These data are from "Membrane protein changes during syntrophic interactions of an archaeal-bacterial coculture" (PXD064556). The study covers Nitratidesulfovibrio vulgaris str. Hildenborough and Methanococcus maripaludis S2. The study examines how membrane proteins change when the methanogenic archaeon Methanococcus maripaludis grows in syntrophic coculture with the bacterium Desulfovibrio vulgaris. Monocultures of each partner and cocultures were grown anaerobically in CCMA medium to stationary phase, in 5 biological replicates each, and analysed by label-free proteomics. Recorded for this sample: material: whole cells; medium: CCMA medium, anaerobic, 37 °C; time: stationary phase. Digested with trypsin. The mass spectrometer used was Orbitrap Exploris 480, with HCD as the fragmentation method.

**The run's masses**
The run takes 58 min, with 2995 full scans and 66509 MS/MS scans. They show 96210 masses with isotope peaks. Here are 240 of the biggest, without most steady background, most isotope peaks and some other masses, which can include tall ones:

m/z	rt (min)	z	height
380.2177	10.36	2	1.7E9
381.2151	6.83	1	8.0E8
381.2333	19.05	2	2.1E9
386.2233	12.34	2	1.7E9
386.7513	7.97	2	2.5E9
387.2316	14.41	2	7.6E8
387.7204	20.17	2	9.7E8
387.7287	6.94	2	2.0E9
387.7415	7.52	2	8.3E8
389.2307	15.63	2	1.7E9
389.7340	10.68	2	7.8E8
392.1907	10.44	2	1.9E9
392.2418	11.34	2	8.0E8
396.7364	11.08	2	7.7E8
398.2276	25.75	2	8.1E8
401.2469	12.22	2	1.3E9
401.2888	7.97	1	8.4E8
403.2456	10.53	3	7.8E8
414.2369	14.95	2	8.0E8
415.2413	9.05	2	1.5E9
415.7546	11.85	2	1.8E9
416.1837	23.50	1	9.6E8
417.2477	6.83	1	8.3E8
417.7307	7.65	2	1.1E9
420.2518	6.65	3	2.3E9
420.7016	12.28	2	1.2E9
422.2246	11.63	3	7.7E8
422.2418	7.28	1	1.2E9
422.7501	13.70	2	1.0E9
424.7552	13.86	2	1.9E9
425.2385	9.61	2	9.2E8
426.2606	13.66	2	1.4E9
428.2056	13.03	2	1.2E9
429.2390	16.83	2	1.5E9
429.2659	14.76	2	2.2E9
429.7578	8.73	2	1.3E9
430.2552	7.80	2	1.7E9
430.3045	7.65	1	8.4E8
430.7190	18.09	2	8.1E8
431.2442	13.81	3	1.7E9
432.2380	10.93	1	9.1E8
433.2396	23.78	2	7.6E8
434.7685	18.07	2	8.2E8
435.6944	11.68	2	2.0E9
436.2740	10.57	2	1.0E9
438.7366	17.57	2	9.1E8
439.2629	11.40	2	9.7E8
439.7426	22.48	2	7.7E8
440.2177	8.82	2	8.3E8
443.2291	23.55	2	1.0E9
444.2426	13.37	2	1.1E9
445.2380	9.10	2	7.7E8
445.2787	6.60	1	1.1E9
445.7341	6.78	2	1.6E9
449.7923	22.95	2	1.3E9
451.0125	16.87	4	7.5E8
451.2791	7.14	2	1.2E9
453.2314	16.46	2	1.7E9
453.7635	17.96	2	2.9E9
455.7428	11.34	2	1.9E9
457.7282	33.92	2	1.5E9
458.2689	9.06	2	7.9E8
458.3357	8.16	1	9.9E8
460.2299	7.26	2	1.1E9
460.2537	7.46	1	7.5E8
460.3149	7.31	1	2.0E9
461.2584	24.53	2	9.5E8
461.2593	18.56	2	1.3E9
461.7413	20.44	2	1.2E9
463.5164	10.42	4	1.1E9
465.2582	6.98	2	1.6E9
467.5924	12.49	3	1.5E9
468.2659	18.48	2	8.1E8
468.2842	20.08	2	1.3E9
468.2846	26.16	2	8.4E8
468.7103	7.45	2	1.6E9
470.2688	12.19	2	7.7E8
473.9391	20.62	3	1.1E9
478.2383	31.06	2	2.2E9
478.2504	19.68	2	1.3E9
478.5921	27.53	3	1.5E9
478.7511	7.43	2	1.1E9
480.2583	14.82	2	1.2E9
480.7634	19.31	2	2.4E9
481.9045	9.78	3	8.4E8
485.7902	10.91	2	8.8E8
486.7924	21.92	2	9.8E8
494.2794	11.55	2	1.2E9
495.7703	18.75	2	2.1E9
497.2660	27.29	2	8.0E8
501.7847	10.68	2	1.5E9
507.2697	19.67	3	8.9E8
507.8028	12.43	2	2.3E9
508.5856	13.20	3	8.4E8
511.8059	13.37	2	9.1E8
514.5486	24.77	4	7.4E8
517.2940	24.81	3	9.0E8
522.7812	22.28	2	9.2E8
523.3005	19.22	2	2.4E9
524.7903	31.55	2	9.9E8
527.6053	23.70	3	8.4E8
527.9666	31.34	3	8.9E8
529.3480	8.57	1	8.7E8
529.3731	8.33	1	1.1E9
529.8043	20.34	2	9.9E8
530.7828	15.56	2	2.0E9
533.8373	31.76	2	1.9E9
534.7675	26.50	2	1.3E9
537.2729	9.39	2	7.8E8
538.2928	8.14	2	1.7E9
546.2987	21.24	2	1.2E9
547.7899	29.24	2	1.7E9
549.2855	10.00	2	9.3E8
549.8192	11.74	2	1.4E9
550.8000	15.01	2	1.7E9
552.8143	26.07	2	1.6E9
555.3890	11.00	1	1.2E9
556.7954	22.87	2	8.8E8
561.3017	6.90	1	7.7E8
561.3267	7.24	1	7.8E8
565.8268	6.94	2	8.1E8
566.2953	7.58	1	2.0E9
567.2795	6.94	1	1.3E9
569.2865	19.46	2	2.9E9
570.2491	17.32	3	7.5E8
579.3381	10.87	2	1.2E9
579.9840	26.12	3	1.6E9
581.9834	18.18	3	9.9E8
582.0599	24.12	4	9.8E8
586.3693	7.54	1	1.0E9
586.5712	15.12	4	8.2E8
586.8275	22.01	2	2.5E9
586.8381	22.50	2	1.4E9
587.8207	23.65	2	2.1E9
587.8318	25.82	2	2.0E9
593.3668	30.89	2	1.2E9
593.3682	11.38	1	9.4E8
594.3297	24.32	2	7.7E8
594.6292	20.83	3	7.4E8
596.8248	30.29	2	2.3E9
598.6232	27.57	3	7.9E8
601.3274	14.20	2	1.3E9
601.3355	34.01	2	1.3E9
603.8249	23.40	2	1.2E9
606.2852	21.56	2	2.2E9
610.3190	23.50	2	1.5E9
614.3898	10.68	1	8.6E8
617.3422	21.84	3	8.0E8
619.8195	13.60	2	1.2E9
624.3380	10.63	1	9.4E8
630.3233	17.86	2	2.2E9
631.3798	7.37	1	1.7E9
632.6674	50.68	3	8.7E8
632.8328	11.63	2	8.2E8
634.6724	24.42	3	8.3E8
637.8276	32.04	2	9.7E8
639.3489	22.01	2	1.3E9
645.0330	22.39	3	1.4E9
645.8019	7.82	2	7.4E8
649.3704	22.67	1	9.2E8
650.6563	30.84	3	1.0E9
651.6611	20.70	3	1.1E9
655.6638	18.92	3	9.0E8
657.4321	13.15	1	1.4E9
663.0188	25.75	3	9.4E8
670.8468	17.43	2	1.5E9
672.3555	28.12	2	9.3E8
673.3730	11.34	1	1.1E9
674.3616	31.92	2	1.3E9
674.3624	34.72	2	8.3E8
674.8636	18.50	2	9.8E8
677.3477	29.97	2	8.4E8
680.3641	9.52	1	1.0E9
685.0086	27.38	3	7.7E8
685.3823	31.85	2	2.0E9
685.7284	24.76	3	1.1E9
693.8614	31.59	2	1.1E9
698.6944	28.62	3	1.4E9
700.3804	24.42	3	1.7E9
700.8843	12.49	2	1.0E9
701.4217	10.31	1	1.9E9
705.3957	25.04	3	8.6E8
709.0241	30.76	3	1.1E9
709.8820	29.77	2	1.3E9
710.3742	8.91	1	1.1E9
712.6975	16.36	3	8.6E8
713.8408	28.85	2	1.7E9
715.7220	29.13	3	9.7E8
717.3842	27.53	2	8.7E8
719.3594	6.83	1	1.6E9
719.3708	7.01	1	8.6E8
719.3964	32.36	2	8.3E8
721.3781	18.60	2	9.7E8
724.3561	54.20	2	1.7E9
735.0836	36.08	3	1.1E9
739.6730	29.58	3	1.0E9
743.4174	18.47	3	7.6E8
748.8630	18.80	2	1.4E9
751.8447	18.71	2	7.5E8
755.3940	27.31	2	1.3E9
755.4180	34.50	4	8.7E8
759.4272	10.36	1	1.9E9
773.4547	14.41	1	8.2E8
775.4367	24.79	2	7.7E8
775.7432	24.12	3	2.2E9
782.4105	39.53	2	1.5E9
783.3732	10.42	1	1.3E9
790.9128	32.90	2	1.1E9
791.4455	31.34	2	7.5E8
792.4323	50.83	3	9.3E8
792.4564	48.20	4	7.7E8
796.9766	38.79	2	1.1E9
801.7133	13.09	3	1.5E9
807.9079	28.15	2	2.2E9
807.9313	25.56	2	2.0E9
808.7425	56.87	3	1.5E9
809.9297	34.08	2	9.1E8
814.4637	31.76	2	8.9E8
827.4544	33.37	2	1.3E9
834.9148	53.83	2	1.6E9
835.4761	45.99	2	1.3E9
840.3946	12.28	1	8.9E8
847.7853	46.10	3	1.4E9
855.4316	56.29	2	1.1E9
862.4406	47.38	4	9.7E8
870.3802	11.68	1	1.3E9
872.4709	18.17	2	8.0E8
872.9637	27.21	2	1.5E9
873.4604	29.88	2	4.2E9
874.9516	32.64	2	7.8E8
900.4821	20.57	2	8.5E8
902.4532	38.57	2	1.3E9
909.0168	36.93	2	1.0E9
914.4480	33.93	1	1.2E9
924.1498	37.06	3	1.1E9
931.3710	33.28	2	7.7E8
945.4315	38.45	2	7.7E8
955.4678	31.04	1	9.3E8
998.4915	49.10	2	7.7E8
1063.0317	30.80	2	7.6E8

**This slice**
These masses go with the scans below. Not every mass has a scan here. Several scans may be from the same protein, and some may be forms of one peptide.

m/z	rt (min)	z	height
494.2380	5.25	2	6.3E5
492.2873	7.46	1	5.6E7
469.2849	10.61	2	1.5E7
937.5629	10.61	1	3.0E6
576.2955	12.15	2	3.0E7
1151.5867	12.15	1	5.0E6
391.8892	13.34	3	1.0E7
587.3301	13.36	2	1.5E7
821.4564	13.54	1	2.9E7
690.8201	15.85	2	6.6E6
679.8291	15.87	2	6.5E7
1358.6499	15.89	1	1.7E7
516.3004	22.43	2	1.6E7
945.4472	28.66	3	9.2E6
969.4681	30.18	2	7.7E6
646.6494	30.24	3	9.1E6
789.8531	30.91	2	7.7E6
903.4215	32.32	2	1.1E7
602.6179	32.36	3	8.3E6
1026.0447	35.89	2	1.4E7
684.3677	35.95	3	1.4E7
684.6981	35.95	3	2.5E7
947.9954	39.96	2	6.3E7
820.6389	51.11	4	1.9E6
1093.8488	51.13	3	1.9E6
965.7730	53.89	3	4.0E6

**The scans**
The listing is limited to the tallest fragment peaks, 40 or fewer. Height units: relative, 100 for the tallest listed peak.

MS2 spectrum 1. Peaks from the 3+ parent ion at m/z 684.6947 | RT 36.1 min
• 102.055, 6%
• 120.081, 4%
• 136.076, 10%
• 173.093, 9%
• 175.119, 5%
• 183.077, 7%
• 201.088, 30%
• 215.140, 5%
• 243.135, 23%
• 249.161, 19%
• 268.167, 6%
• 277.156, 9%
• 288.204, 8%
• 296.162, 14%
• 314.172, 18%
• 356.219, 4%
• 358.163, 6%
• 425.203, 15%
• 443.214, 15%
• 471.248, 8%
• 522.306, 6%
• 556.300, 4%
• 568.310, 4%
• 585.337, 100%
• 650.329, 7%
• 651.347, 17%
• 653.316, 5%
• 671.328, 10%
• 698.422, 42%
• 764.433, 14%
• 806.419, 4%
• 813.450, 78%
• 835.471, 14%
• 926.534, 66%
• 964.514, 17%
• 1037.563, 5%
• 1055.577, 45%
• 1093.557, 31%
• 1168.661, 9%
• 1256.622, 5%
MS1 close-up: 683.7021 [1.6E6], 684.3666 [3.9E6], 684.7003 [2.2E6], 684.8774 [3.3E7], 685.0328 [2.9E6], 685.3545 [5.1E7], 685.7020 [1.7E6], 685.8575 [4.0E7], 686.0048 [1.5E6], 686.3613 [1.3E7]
Possible identities:
1. RLFDEIGPAFVGVPGGYTR selected as M+1 - 0.30
2. another sequence or form - 0.70
Explained peaks: 175.119 [y1] | 650.329 [y6] | 806.419 [y8] | 102.055 [Imm-E] | 120.081 [Imm-F] | 136.076 [Imm-Y]

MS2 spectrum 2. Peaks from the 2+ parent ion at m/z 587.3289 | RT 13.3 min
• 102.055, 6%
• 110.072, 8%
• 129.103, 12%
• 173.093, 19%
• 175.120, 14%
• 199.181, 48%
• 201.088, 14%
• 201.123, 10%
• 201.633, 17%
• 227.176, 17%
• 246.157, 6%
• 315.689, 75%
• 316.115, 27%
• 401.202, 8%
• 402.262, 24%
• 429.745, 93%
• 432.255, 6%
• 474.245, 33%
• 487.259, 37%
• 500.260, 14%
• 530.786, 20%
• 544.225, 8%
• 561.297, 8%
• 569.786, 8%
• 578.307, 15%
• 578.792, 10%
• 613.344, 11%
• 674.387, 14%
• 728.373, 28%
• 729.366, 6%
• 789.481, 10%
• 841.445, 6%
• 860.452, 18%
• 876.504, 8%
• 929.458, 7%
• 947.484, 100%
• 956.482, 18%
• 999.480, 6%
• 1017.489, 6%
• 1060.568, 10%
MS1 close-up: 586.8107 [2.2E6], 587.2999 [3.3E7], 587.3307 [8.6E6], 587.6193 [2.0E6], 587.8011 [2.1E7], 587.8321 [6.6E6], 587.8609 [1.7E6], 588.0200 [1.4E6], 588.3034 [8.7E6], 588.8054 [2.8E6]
Possible identities:
1. LLSGEIEREK - 0.99
Explained peaks: 432.255 [y3] | 561.297 [y4] | 674.387 [y5] | 860.452 [y7] | 947.484 [y8] | 474.245 [y8 2+] | 1060.568 [y9] | 530.786 [y9 2+] | 227.176 [b2] | 129.103 [y1-H2O] | 199.181 [a2] | 102.055 [Imm-E]

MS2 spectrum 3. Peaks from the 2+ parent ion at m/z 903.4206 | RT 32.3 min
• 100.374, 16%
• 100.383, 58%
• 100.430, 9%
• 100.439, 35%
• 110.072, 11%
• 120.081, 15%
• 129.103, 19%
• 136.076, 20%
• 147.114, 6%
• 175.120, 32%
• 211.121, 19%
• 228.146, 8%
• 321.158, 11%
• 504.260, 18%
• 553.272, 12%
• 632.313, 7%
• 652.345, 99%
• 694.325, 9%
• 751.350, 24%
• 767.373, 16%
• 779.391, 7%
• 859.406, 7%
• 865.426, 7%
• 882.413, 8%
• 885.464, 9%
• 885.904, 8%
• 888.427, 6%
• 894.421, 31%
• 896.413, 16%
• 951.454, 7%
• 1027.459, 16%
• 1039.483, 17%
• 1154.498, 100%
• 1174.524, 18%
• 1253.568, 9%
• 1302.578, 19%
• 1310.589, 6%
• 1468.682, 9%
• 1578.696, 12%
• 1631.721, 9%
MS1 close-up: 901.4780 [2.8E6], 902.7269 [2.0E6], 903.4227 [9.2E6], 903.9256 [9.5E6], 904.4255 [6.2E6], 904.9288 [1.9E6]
Possible identities:
1. ARFEQFMEDVGSAYR - 0.99
Explained peaks: 175.120 [y1] | 553.272 [y5] | 652.345 [y6] | 767.373 [y7] | 896.413 [y8] | 1027.459 [y9] | 1174.524 [y10] | 1302.578 [y11] | 1578.696 [y13] | 228.146 [b2] | 504.260 [b4] | 632.313 [b5] | 779.391 [b6] | 1039.483 [b8] | 1154.498 [b9] | 1253.568 [b10] | 1310.589 [b11] | 1631.721 [b14] | 321.158 [y2-NH3] | 211.121 [b2-NH3] | 894.421 [precursor-H2O 2+] | 120.081 [Imm-F] | 136.076 [Imm-Y]

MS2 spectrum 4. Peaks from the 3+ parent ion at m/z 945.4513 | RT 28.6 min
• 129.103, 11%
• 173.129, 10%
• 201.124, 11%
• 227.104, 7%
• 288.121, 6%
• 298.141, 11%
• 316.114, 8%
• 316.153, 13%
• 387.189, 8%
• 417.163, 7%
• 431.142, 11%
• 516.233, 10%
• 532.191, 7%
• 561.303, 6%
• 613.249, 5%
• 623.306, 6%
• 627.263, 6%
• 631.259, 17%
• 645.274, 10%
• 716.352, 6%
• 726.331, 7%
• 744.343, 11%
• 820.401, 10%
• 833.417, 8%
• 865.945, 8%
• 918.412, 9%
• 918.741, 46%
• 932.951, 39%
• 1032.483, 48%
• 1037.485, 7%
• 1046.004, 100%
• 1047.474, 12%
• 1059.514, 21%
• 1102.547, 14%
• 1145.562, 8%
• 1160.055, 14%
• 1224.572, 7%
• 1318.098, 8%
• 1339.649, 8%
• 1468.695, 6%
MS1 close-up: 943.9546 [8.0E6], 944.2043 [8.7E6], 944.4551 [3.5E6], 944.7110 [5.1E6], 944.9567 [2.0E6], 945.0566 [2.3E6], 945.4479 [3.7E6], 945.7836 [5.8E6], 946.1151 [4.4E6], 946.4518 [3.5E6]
Possible identities:
1. VTDAEDLPEPEAVEGHIPDMQATNQK - 0.99
Explained peaks: 561.303 [y5] | 820.401 [y7] | 1032.483 [y9] | 1145.562 [y10] | 1339.649 [y12] | 1468.695 [y13] | 932.951 [y17 2+] | 1046.004 [y19 2+] | 1102.547 [y20 2+] | 1160.055 [y21 2+] | 1224.572 [y22 2+] | 201.124 [b2] | 316.153 [b3] | 387.189 [b4] | 516.233 [b5] | 631.259 [b6] | 744.343 [b7] | 129.103 [y1-H2O] | 918.412 [y8-NH3] | 1037.485 [y19-NH3 2+] | 298.141 [b3-H2O] | 613.249 [b6-H2O] | 726.331 [b7-H2O] | 173.129 [a2] | 716.352 [a7] | 227.104 [int. PE] | 288.121 [int. TDA] | 316.114 [int. DAE] | 417.163 [int. TDAE] | 431.142 [int. DAED] | 623.306 [int. PEPEAV]

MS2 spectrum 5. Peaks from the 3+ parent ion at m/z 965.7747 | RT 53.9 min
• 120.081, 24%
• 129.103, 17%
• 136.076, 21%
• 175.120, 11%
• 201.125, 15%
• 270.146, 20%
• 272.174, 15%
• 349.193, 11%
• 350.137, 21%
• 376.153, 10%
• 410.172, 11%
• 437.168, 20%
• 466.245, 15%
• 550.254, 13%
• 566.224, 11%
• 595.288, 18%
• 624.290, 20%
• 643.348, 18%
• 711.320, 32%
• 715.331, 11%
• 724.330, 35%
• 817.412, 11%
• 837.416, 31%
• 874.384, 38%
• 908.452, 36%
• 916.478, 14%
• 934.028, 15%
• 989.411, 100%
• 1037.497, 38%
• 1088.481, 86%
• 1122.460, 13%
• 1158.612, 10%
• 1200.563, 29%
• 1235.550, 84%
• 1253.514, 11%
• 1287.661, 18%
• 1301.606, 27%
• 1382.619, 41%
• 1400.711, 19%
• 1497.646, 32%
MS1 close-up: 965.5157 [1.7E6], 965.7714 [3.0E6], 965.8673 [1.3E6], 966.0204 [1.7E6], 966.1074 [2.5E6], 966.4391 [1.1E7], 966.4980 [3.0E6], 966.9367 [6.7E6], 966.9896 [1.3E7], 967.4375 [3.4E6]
Possible identities:
1. AGKDDLDYEDMLEVTYEALEESGFR - 0.99
Explained peaks: 175.120 [y1] | 466.245 [y4] | 595.288 [y5] | 724.330 [y6] | 837.416 [y7] | 908.452 [y8] | 1037.497 [y9] | 1200.563 [y10] | 1301.606 [y11] | 715.331 [b7] | 1122.460 [b10] | 1253.514 [b11] | 120.081 [Imm-F] | 136.076 [Imm-Y]
Probably mixed in: ISSFDFFVDYSGSMAMK, charge 2, m/z 966.43; its peaks: 201.125 [b2] | 349.193 [y3] | 550.254 [b5] | 624.290 [y6] | 711.320 [y7] | 874.384 [y8] | 989.411 [y9] | 1088.481 [y10] | 1235.550 [y11] | 1382.619 [y12] | 1497.646 [y13]

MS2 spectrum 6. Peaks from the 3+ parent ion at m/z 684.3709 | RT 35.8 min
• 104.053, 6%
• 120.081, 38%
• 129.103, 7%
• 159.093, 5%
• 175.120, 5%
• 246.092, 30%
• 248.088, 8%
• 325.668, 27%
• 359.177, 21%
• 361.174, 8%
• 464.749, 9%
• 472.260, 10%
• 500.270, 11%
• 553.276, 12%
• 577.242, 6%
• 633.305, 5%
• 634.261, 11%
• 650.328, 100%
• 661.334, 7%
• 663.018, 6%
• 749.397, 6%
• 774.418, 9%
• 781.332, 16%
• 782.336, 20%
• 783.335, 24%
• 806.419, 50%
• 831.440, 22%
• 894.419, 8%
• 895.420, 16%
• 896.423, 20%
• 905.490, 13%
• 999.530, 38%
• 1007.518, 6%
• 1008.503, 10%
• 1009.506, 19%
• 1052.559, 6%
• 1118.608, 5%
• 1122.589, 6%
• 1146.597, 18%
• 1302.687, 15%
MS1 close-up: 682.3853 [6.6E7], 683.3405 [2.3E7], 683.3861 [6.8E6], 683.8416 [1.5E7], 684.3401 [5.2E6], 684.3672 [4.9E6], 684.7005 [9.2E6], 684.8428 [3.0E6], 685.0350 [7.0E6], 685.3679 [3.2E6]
Possible identities:
1. RLFDEIGPAFVGVPGGYTR - 0.90
Explained peaks: 175.120 [y1] | 553.276 [y5] | 650.328 [y6] | 325.668 [y6 2+] | 749.397 [y7] | 806.419 [y8] | 905.490 [y9] | 1052.559 [y10] | 661.334 [b5] | 774.418 [b6] | 831.440 [b7] | 464.749 [b8 2+] | 999.530 [b9] | 500.270 [b9 2+] | 1146.597 [b10] | 1302.687 [b12] | 633.305 [y6-NH3] | 1118.608 [a10] | 472.260 [int. PAFVG] | 120.081 [Imm-F]

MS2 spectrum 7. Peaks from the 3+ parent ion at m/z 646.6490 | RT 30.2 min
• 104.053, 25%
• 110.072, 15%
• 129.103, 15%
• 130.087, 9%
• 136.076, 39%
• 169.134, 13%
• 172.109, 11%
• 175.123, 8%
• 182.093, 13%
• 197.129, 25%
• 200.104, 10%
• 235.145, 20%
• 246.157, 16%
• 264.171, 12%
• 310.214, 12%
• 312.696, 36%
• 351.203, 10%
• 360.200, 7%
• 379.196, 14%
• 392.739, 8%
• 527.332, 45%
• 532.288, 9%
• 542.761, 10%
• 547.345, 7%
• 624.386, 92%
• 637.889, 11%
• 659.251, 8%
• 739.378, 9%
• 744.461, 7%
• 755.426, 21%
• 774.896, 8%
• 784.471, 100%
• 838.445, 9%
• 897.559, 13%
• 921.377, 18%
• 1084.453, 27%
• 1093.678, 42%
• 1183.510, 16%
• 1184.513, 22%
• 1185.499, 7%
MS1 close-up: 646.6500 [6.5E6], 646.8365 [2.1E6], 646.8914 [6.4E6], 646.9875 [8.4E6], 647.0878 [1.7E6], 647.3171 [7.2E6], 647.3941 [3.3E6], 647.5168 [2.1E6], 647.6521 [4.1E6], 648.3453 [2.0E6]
Possible identities:
1. YVDGSHFDYVMPPAIAR - 0.90
Explained peaks: 246.157 [y2] | 527.332 [y5] | 264.171 [y5 2+] | 624.386 [y6] | 312.696 [y6 2+] | 755.426 [y7] | 921.377 [b8] | 1183.510 [b10] | 235.145 [a2] | 104.053 [Imm-M] | 110.072 [Imm-H] | 136.076 [Imm-Y] | 1184.513 [b10 M+1]
Probably mixed in: QAPVIPLITGQR, charge 2, m/z 646.89; its peaks: 200.104 [b2] | 360.200 [y3] | 784.471 [y7] | 897.559 [y8] | 1093.678 [y10]

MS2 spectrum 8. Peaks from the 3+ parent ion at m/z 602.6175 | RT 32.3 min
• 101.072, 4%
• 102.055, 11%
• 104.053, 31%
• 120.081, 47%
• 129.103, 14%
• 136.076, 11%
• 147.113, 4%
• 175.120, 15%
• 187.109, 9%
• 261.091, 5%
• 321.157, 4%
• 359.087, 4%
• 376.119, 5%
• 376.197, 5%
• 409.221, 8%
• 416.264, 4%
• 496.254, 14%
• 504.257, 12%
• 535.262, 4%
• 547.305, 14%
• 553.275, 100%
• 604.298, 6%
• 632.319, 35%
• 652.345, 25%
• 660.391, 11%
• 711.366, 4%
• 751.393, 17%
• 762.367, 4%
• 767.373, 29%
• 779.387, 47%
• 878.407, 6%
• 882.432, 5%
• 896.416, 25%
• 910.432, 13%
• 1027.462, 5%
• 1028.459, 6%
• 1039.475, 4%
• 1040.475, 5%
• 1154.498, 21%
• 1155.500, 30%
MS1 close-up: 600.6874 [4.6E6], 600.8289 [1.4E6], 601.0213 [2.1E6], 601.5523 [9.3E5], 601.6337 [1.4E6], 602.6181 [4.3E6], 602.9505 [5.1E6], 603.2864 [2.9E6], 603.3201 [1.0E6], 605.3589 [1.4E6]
Same neutral mass as scan 3, in a different charge state and at about the same time. Shared peaks include scan 3's b8, b9, y1, y5, y6, y7, y8 and y9.
Possible identities:
1. ARFEQFMEDVGSAYR - 0.99
Explained peaks: 175.120 [y1] | 409.221 [y3] | 496.254 [y4] | 553.275 [y5] | 652.345 [y6] | 767.373 [y7] | 896.416 [y8] | 1027.462 [y9] | 504.257 [b4] | 632.319 [b5] | 779.387 [b6] | 910.432 [b7] | 1039.475 [b8] | 1154.498 [b9] | 321.157 [y2-NH3] | 535.262 [y5-H2O] | 878.407 [y8-H2O] | 762.367 [b6-NH3] | 751.393 [a6] | 882.432 [a7] | 261.091 [int. ME] | 376.119 [int. MED] | 101.072 [Imm-Q] | 102.055 [Imm-E] | 104.053 [Imm-M] | 120.081 [Imm-F] | 136.076 [Imm-Y] | 1028.459 [y9 M+1]

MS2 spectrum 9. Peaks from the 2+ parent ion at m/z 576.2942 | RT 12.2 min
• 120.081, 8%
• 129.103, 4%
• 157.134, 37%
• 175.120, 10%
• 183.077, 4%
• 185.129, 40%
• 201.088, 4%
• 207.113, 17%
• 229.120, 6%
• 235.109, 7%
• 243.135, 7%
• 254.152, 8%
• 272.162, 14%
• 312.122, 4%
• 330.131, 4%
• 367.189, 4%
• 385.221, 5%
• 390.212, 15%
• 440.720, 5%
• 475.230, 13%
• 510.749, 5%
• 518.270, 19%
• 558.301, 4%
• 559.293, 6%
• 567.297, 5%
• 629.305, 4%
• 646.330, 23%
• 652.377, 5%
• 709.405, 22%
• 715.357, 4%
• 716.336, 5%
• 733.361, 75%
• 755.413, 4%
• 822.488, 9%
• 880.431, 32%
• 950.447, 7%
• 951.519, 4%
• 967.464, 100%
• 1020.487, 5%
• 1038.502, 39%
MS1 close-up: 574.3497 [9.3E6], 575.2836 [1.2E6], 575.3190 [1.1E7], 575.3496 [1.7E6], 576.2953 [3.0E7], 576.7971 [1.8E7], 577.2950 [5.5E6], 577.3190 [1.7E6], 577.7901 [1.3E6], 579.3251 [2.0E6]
Possible identities:
1. IASFSQQSQR - 0.99
Explained peaks: 175.120 [y1] | 390.212 [y3] | 518.270 [y4] | 646.330 [y5] | 733.361 [y6] | 367.189 [y6 2+] | 880.431 [y7] | 440.720 [y7 2+] | 967.464 [y8] | 1038.502 [y9] | 185.129 [b2] | 272.162 [b3] | 629.305 [y5-NH3] | 715.357 [y6-H2O] | 716.336 [y6-NH3] | 475.230 [y8-H2O 2+] | 1020.487 [y9-H2O] | 510.749 [y9-H2O 2+] | 254.152 [b3-H2O] | 157.134 [a2] | 567.297 [precursor-H2O 2+] | 207.113 [int. SF-CO] | 235.109 [int. SF] | 120.081 [Imm-F]

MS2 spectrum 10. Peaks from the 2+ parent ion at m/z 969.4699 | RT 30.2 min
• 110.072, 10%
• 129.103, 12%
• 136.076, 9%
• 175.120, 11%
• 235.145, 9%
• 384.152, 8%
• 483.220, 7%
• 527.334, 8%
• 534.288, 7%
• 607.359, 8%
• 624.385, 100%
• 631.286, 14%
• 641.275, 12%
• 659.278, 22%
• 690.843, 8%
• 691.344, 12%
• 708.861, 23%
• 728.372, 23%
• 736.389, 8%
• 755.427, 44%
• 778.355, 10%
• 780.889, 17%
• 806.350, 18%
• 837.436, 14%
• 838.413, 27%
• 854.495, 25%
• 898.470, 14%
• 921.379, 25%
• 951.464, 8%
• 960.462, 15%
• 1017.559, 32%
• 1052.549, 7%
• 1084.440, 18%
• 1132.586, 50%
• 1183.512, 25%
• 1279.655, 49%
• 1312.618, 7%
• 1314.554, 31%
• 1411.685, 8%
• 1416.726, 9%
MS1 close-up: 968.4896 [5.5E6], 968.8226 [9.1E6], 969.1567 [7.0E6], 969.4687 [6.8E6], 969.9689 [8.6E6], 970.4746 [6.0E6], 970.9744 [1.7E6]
Same neutral mass as scan 7, in a different charge state and at about the same time. Recurring here: that scan's b8, b10, y5, y6 and y7.
Possible identities:
1. YVDGSHFDYVMPPAIAR - 0.99
Explained peaks: 175.120 [y1] | 527.334 [y5] | 624.385 [y6] | 755.427 [y7] | 854.495 [y8] | 1017.559 [y9] | 1132.586 [y10] | 1279.655 [y11] | 1416.726 [y12] | 708.861 [y12 2+] | 780.889 [y14 2+] | 659.278 [b6] | 806.350 [b7] | 921.379 [b8] | 1084.440 [b9] | 1183.512 [b10] | 1314.554 [b11] | 607.359 [y6-NH3] | 641.275 [b6-H2O] | 235.145 [a2] | 631.286 [a6] | 778.355 [a7] | 960.462 [precursor-H2O 2+] | 110.072 [Imm-H] | 136.076 [Imm-Y]
Probably mixed in: NKIEGELNPGDNVIVMEDVTTTGGSVSK, charge 3, m/z 968.49; its peaks: 534.288 [y6] | 736.389 [y8] | 837.436 [y9] | 898.470 [b8] | 1052.549 [b10]

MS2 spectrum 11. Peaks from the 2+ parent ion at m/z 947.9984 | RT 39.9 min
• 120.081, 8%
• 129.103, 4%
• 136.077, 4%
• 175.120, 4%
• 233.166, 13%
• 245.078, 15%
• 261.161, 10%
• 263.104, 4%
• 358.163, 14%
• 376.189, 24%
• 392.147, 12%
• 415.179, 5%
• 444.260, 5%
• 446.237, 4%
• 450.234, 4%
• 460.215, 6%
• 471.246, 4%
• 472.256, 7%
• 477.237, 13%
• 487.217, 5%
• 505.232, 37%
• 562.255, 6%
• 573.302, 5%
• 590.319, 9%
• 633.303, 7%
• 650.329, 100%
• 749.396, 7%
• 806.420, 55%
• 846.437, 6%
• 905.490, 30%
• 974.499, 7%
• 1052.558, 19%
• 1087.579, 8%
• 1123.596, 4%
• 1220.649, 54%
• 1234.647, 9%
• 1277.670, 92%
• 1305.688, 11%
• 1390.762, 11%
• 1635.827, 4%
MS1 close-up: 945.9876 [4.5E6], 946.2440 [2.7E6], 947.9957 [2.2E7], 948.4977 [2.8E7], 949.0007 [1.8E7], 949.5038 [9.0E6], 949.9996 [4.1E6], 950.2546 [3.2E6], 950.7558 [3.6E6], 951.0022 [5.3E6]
Compared with scan 6, this peptide measures about 156.11 Da lighter. Recurring here: scan 6's y1, y6, y7, y8, y9 and y10. Moved by the same mass: that scan's b5 to 505.232 (b4 here).
Possible identities:
1. LFDEIGPAFVGVPGGYTR - 0.99
Explained peaks: 175.120 [y1] | 650.329 [y6] | 749.396 [y7] | 806.420 [y8] | 905.490 [y9] | 1052.558 [y10] | 1123.596 [y11] | 1220.649 [y12] | 1277.670 [y13] | 1390.762 [y14] | 261.161 [b2] | 376.189 [b3] | 505.232 [b4] | 633.303 [y6-NH3] | 487.217 [b4-H2O] | 233.166 [a2] | 477.237 [a4] | 245.078 [int. DE] | 263.104 [int. FD] | 358.163 [int. DEI] | 392.147 [int. FDE] | 472.256 [int. PAFVG] | 120.081 [Imm-F] | 136.077 [Imm-Y]

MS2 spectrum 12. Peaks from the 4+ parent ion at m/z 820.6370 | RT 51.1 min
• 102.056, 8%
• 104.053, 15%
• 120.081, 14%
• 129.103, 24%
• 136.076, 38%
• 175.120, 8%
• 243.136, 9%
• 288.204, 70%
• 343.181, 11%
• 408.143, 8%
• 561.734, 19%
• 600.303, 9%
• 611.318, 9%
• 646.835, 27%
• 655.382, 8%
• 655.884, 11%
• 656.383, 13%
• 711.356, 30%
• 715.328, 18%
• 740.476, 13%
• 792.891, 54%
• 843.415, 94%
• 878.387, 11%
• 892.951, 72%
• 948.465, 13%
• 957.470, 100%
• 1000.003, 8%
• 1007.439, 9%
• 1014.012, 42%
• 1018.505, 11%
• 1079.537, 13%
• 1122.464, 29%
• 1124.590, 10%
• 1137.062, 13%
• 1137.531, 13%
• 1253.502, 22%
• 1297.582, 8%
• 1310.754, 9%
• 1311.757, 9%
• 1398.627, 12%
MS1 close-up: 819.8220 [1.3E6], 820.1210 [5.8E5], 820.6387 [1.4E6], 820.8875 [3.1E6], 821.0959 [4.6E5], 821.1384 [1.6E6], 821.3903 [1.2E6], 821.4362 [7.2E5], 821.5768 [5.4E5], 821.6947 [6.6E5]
Against scan 5, this peptide measures about 384.22 Da heavier. Shared peaks include scan 5's b7, b10, b11 and y1.
Possible identities:
1. AGKDDLDYEDMLEVTYEALEESGFRDIR - 0.99
Explained peaks: 175.120 [y1] | 288.204 [y2] | 611.318 [y10 2+] | 646.835 [y11 2+] | 711.356 [y12 2+] | 792.891 [y13 2+] | 843.415 [y14 2+] | 892.951 [y15 2+] | 957.470 [y16 2+] | 1014.012 [y17 2+] | 1079.537 [y18 2+] | 1137.062 [y19 2+] | 600.303 [b6] | 715.328 [b7] | 878.387 [b8] | 1007.439 [b9] | 1122.464 [b10] | 561.734 [b10 2+] | 1253.502 [b11] | 948.465 [y16-H2O 2+] | 243.136 [int. LE] | 408.143 [int. DYE] | 102.056 [Imm-E] | 104.053 [Imm-M] | 120.081 [Imm-F] | 136.076 [Imm-Y]

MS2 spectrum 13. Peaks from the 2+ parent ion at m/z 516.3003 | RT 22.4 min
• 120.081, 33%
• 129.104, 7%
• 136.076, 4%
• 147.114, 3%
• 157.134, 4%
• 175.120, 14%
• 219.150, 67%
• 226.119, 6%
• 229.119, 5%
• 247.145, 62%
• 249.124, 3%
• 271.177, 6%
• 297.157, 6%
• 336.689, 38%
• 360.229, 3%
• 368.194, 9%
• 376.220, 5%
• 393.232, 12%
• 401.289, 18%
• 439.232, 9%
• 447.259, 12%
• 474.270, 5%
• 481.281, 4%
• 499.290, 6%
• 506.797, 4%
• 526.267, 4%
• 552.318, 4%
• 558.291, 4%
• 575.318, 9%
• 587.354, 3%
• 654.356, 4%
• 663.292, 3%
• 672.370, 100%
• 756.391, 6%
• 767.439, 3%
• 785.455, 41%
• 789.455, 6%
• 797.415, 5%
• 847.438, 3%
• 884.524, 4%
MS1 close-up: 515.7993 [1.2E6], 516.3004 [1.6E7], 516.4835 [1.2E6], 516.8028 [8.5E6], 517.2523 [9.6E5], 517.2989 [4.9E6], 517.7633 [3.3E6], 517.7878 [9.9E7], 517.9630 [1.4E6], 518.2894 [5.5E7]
Possible identities:
1. FVLPQAAASK - 0.99
Explained peaks: 147.114 [y1] | 376.220 [y4] | 447.259 [y5] | 575.318 [y6] | 672.370 [y7] | 336.689 [y7 2+] | 785.455 [y8] | 393.232 [y8 2+] | 884.524 [y9] | 247.145 [b2] | 360.229 [b3] | 129.104 [y1-H2O] | 558.291 [y6-NH3] | 654.356 [y7-H2O] | 767.439 [y8-H2O] | 219.150 [a2] | 226.119 [int. PQ] | 297.157 [int. PQA] | 368.194 [int. PQAA] | 439.232 [int. PQAAA] | 526.267 [int. PQAAAS] | 120.081 [Imm-F]

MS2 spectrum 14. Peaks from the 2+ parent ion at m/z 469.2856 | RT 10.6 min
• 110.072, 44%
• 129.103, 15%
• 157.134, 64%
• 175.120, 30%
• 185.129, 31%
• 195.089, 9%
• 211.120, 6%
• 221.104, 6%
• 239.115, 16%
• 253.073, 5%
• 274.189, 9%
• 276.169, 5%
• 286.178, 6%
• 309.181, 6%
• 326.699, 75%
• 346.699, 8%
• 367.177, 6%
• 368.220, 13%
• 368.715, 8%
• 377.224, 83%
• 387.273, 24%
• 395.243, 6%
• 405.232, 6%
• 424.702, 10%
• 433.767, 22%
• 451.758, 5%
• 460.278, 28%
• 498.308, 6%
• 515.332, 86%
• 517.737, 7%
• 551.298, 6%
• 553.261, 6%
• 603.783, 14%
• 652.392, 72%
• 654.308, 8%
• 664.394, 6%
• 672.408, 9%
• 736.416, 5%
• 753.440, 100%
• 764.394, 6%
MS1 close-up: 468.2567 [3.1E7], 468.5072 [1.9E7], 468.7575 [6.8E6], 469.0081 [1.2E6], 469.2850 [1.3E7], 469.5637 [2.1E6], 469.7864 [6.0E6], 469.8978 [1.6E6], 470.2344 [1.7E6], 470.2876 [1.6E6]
Possible identities:
1. ALTHQLVR - 0.99
Explained peaks: 175.120 [y1] | 274.189 [y2] | 387.273 [y3] | 515.332 [y4] | 652.392 [y5] | 326.699 [y5 2+] | 753.440 [y6] | 377.224 [y6 2+] | 433.767 [y7 2+] | 185.129 [b2] | 286.178 [b3] | 551.298 [b5] | 498.308 [y4-NH3] | 736.416 [y6-NH3] | 368.220 [y6-H2O 2+] | 368.715 [y6-NH3 2+] | 157.134 [a2] | 460.278 [precursor-H2O 2+] | 211.120 [int. TH-CO] | 221.104 [int. TH-H2O] | 239.115 [int. TH] | 367.177 [int. THQ] | 110.072 [Imm-H]

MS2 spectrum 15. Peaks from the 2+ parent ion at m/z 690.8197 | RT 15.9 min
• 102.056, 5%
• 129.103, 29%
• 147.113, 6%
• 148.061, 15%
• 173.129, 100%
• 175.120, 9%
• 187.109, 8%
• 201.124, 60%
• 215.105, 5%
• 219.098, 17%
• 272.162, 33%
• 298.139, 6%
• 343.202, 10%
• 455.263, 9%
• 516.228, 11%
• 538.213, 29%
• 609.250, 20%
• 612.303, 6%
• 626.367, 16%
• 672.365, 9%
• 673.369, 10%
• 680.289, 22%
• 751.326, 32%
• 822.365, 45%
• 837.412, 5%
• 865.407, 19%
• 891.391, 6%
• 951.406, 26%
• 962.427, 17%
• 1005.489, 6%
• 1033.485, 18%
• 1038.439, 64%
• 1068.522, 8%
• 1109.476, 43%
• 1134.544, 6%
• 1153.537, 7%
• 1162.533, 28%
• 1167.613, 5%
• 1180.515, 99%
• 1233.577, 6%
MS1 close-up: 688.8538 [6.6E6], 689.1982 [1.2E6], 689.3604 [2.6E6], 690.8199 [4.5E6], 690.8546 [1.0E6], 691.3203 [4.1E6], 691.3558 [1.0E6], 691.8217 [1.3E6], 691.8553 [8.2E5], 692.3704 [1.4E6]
Possible identities: no reliable match

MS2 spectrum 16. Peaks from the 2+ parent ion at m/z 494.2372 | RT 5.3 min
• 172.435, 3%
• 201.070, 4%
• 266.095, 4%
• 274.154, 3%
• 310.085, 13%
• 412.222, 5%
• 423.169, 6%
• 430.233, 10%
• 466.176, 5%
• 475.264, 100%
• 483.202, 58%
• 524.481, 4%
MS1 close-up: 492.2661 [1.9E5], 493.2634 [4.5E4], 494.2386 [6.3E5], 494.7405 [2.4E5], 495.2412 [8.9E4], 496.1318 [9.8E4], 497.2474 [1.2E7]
Possible identities:
1. NGFM[+15.9949]DFLK - 0.30
2. another sequence or form - 0.70
Explained peaks: 466.176 [b4]

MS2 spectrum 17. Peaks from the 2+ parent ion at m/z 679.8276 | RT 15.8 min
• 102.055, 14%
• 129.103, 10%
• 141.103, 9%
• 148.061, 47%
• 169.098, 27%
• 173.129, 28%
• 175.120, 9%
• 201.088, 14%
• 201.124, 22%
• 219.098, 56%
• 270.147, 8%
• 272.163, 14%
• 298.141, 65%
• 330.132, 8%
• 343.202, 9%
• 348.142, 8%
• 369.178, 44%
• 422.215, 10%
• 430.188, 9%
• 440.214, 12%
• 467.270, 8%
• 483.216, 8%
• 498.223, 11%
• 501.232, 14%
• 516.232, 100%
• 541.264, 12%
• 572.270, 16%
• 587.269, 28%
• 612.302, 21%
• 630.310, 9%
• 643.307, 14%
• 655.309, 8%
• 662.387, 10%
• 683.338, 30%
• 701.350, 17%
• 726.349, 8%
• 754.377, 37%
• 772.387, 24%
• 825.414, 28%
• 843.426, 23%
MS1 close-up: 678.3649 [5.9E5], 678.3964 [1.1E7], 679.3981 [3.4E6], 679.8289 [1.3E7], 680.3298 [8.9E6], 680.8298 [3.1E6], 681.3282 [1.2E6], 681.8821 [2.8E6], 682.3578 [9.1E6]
Possible identities:
1. TVAASEAAAAPAEAE - 0.99
Explained peaks: 148.061 [y1] | 219.098 [y2] | 348.142 [y3] | 516.232 [y5] | 587.269 [y6] | 201.124 [b2] | 272.163 [b3] | 343.202 [b4] | 630.310 [b7] | 701.350 [b8] | 772.387 [b9] | 843.426 [b10] | 201.088 [y2-H2O] | 330.132 [y3-H2O] | 498.223 [y5-H2O] | 541.264 [b6-H2O] | 612.302 [b7-H2O] | 683.338 [b8-H2O] | 754.377 [b9-H2O] | 825.414 [b10-H2O] | 173.129 [a2] | 141.103 [int. AP-CO] | 169.098 [int. AP] | 298.141 [int. PAE] | 369.178 [int. APAE] | 102.055 [Imm-E]

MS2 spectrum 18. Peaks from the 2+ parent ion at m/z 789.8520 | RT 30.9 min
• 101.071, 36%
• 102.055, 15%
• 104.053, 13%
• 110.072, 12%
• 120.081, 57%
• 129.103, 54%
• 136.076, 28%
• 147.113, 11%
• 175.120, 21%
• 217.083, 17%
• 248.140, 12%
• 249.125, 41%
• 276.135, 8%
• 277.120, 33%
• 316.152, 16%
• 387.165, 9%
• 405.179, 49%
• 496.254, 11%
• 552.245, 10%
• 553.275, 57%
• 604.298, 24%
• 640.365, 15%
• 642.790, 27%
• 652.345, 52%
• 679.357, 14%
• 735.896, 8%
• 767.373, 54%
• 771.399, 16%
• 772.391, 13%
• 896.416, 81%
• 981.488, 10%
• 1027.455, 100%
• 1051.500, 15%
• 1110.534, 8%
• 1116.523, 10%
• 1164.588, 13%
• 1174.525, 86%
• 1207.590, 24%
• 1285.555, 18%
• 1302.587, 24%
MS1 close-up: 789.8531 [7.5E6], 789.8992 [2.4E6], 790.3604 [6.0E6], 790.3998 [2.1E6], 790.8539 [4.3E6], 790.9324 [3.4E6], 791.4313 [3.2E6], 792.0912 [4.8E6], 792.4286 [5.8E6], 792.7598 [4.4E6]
Against scan 3, this peptide measures about 227.14 Da lighter. The peaks in common include scan 3's y1, y5, y6, y7, y8, y9, y10 and y11. Shifted by that mass: scan 3's b4 to 277.120 (b2 here), b5 to 405.179 (b3 here), b6 to 552.245 (b4 here).
Possible identities:
1. FEQFMEDVGSAYR - 0.99
Explained peaks: 175.120 [y1] | 496.254 [y4] | 553.275 [y5] | 652.345 [y6] | 767.373 [y7] | 896.416 [y8] | 1027.455 [y9] | 1174.525 [y10] | 1302.587 [y11] | 277.120 [b2] | 405.179 [b3] | 552.245 [b4] | 1285.555 [y11-NH3] | 642.790 [y11-H2O 2+] | 387.165 [b3-H2O] | 249.125 [a2] | 248.140 [int. QF-CO] | 276.135 [int. QF] | 101.071 [Imm-Q] | 102.055 [Imm-E] | 104.053 [Imm-M] | 120.081 [Imm-F] | 136.076 [Imm-Y]

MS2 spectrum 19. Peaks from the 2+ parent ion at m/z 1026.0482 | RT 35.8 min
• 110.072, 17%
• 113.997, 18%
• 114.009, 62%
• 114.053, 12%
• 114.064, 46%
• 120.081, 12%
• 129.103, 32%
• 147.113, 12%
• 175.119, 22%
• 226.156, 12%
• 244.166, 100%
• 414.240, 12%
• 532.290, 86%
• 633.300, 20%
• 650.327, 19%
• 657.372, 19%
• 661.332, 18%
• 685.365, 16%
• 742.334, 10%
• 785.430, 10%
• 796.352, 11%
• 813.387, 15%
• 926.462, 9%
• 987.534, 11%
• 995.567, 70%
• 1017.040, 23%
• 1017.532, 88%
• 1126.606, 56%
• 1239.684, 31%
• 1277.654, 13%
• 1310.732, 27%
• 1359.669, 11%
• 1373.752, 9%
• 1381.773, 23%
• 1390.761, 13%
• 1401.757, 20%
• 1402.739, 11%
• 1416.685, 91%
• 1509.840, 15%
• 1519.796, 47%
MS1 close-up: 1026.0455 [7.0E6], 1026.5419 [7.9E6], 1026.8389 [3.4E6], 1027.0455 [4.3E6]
Same neutral mass as scan 6, at another charge and at about the same time. The peaks in common include that scan's b5, y1 and y6.
Possible identities:
1. RLFDEIGPAFVGVPGGYTR - 0.90
Explained peaks: 175.119 [y1] | 650.327 [y6] | 1390.761 [y14] | 1519.796 [y15] | 532.290 [b4] | 661.332 [b5] | 1401.757 [b13] | 633.300 [y6-NH3] | 1017.040 [precursor-H2O 2+] | 1017.532 [precursor-NH3 2+] | 120.081 [Imm-F]

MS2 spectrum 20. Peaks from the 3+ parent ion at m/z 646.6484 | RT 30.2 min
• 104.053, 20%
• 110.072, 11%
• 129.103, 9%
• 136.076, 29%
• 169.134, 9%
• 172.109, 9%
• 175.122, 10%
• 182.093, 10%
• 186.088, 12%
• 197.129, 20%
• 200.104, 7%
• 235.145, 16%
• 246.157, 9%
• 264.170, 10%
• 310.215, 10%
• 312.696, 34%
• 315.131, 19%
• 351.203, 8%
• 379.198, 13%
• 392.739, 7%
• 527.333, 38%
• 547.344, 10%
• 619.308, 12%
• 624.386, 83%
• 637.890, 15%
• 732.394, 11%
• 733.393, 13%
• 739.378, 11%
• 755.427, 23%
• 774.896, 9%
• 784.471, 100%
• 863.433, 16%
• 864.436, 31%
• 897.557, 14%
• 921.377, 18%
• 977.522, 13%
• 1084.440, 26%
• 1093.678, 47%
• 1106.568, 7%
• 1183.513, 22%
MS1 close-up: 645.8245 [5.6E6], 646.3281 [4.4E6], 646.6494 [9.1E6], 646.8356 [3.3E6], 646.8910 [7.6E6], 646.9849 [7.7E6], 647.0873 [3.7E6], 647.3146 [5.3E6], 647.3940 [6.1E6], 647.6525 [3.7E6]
The same precursor as scan 7 and at about the same time. Recurring here: that scan's b8, b10, y2, y5, y5 2+, y6, y6 2+ and y7.
Possible identities:
1. YVDGSHFDYVMPPAIAR - 0.90
Explained peaks: 175.122 [y1] | 246.157 [y2] | 527.333 [y5] | 264.170 [y5 2+] | 624.386 [y6] | 312.696 [y6 2+] | 755.427 [y7] | 921.377 [b8] | 1084.440 [b9] | 1183.513 [b10] | 235.145 [a2] | 104.053 [Imm-M] | 110.072 [Imm-H] | 136.076 [Imm-Y]
Probably mixed in: ANEIMLSLEDR, charge 2, m/z 645.82; its peaks: 186.088 [b2] | 315.131 [b3] | 619.308 [y5] | 732.394 [y6] | 863.433 [y7]

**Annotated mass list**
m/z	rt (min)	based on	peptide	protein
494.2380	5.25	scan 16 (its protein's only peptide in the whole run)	NGFM[+15.9949]DFLK (only a guess)	Exodeoxyribonuclease-3 (A0A7J9NIX1), if the peptide is right (rests on one peptide)
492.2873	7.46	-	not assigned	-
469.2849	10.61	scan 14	ALTHQLVR	thyX
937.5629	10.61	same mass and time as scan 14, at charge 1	ALTHQLVR	thyX
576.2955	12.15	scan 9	IASFSQQSQR	thyX
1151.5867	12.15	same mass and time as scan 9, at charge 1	IASFSQQSQR	thyX
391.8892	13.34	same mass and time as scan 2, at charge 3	LLSGEIEREK	thyX
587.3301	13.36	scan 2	LLSGEIEREK	thyX
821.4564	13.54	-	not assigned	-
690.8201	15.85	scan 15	not assigned	-
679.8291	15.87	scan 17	TVAASEAAAAPAEAE	rplQ
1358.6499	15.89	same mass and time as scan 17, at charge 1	TVAASEAAAAPAEAE	rplQ
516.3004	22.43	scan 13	FVLPQAAASK	thyX
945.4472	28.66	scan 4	VTDAEDLPEPEAVEGHIPDMQATNQK	Uncharacterized protein (Q72FE0)
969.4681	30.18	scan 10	YVDGSHFDYVMPPAIAR	thyX
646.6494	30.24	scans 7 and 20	YVDGSHFDYVMPPAIAR	thyX
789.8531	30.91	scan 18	FEQFMEDVGSAYR	thyX
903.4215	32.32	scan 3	ARFEQFMEDVGSAYR	thyX
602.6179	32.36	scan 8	ARFEQFMEDVGSAYR	thyX
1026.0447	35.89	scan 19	RLFDEIGPAFVGVPGGYTR	rplQ
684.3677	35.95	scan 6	RLFDEIGPAFVGVPGGYTR	rplQ
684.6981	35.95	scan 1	RLFDEIGPAFVGVPGGYTR selected as M+1 (only a guess)	rplQ, if the peptide is right
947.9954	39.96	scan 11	LFDEIGPAFVGVPGGYTR	rplQ
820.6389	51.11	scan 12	AGKDDLDYEDMLEVTYEALEESGFRDIR	Uncharacterized protein (Q72FE0)
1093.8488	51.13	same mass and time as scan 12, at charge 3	AGKDDLDYEDMLEVTYEALEESGFRDIR	Uncharacterized protein (Q72FE0)
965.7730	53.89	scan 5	AGKDDLDYEDMLEVTYEALEESGFR	Uncharacterized protein (Q72FE0)

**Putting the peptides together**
- Scans 2, 3, 7, 8, 9, 10, 13, 14, 18 and 20: 7 peptides of Flavin-dependent thymidylate synthase (thyX, Q729U4, Nitratidesulfovibrio vulgaris). These scans cover residues 41-50, 82-89, 92-118, 124-138 and 160-169 of its 245 residues.
- Scans 4, 5 and 12: 3 peptides of Uncharacterized protein (DVU_0274, Q72FE0, Nitratidesulfovibrio vulgaris). These scans cover residues 2-55 of its 123 residues.
- Scans 6, 11, 17 and 19: 3 peptides of Large ribosomal subunit protein bL17 (rplQ, Q72CF3, Nitratidesulfovibrio vulgaris). These scans cover residues 78-96 and 119-133 of its 133 residues. Scan 1 may belong here too.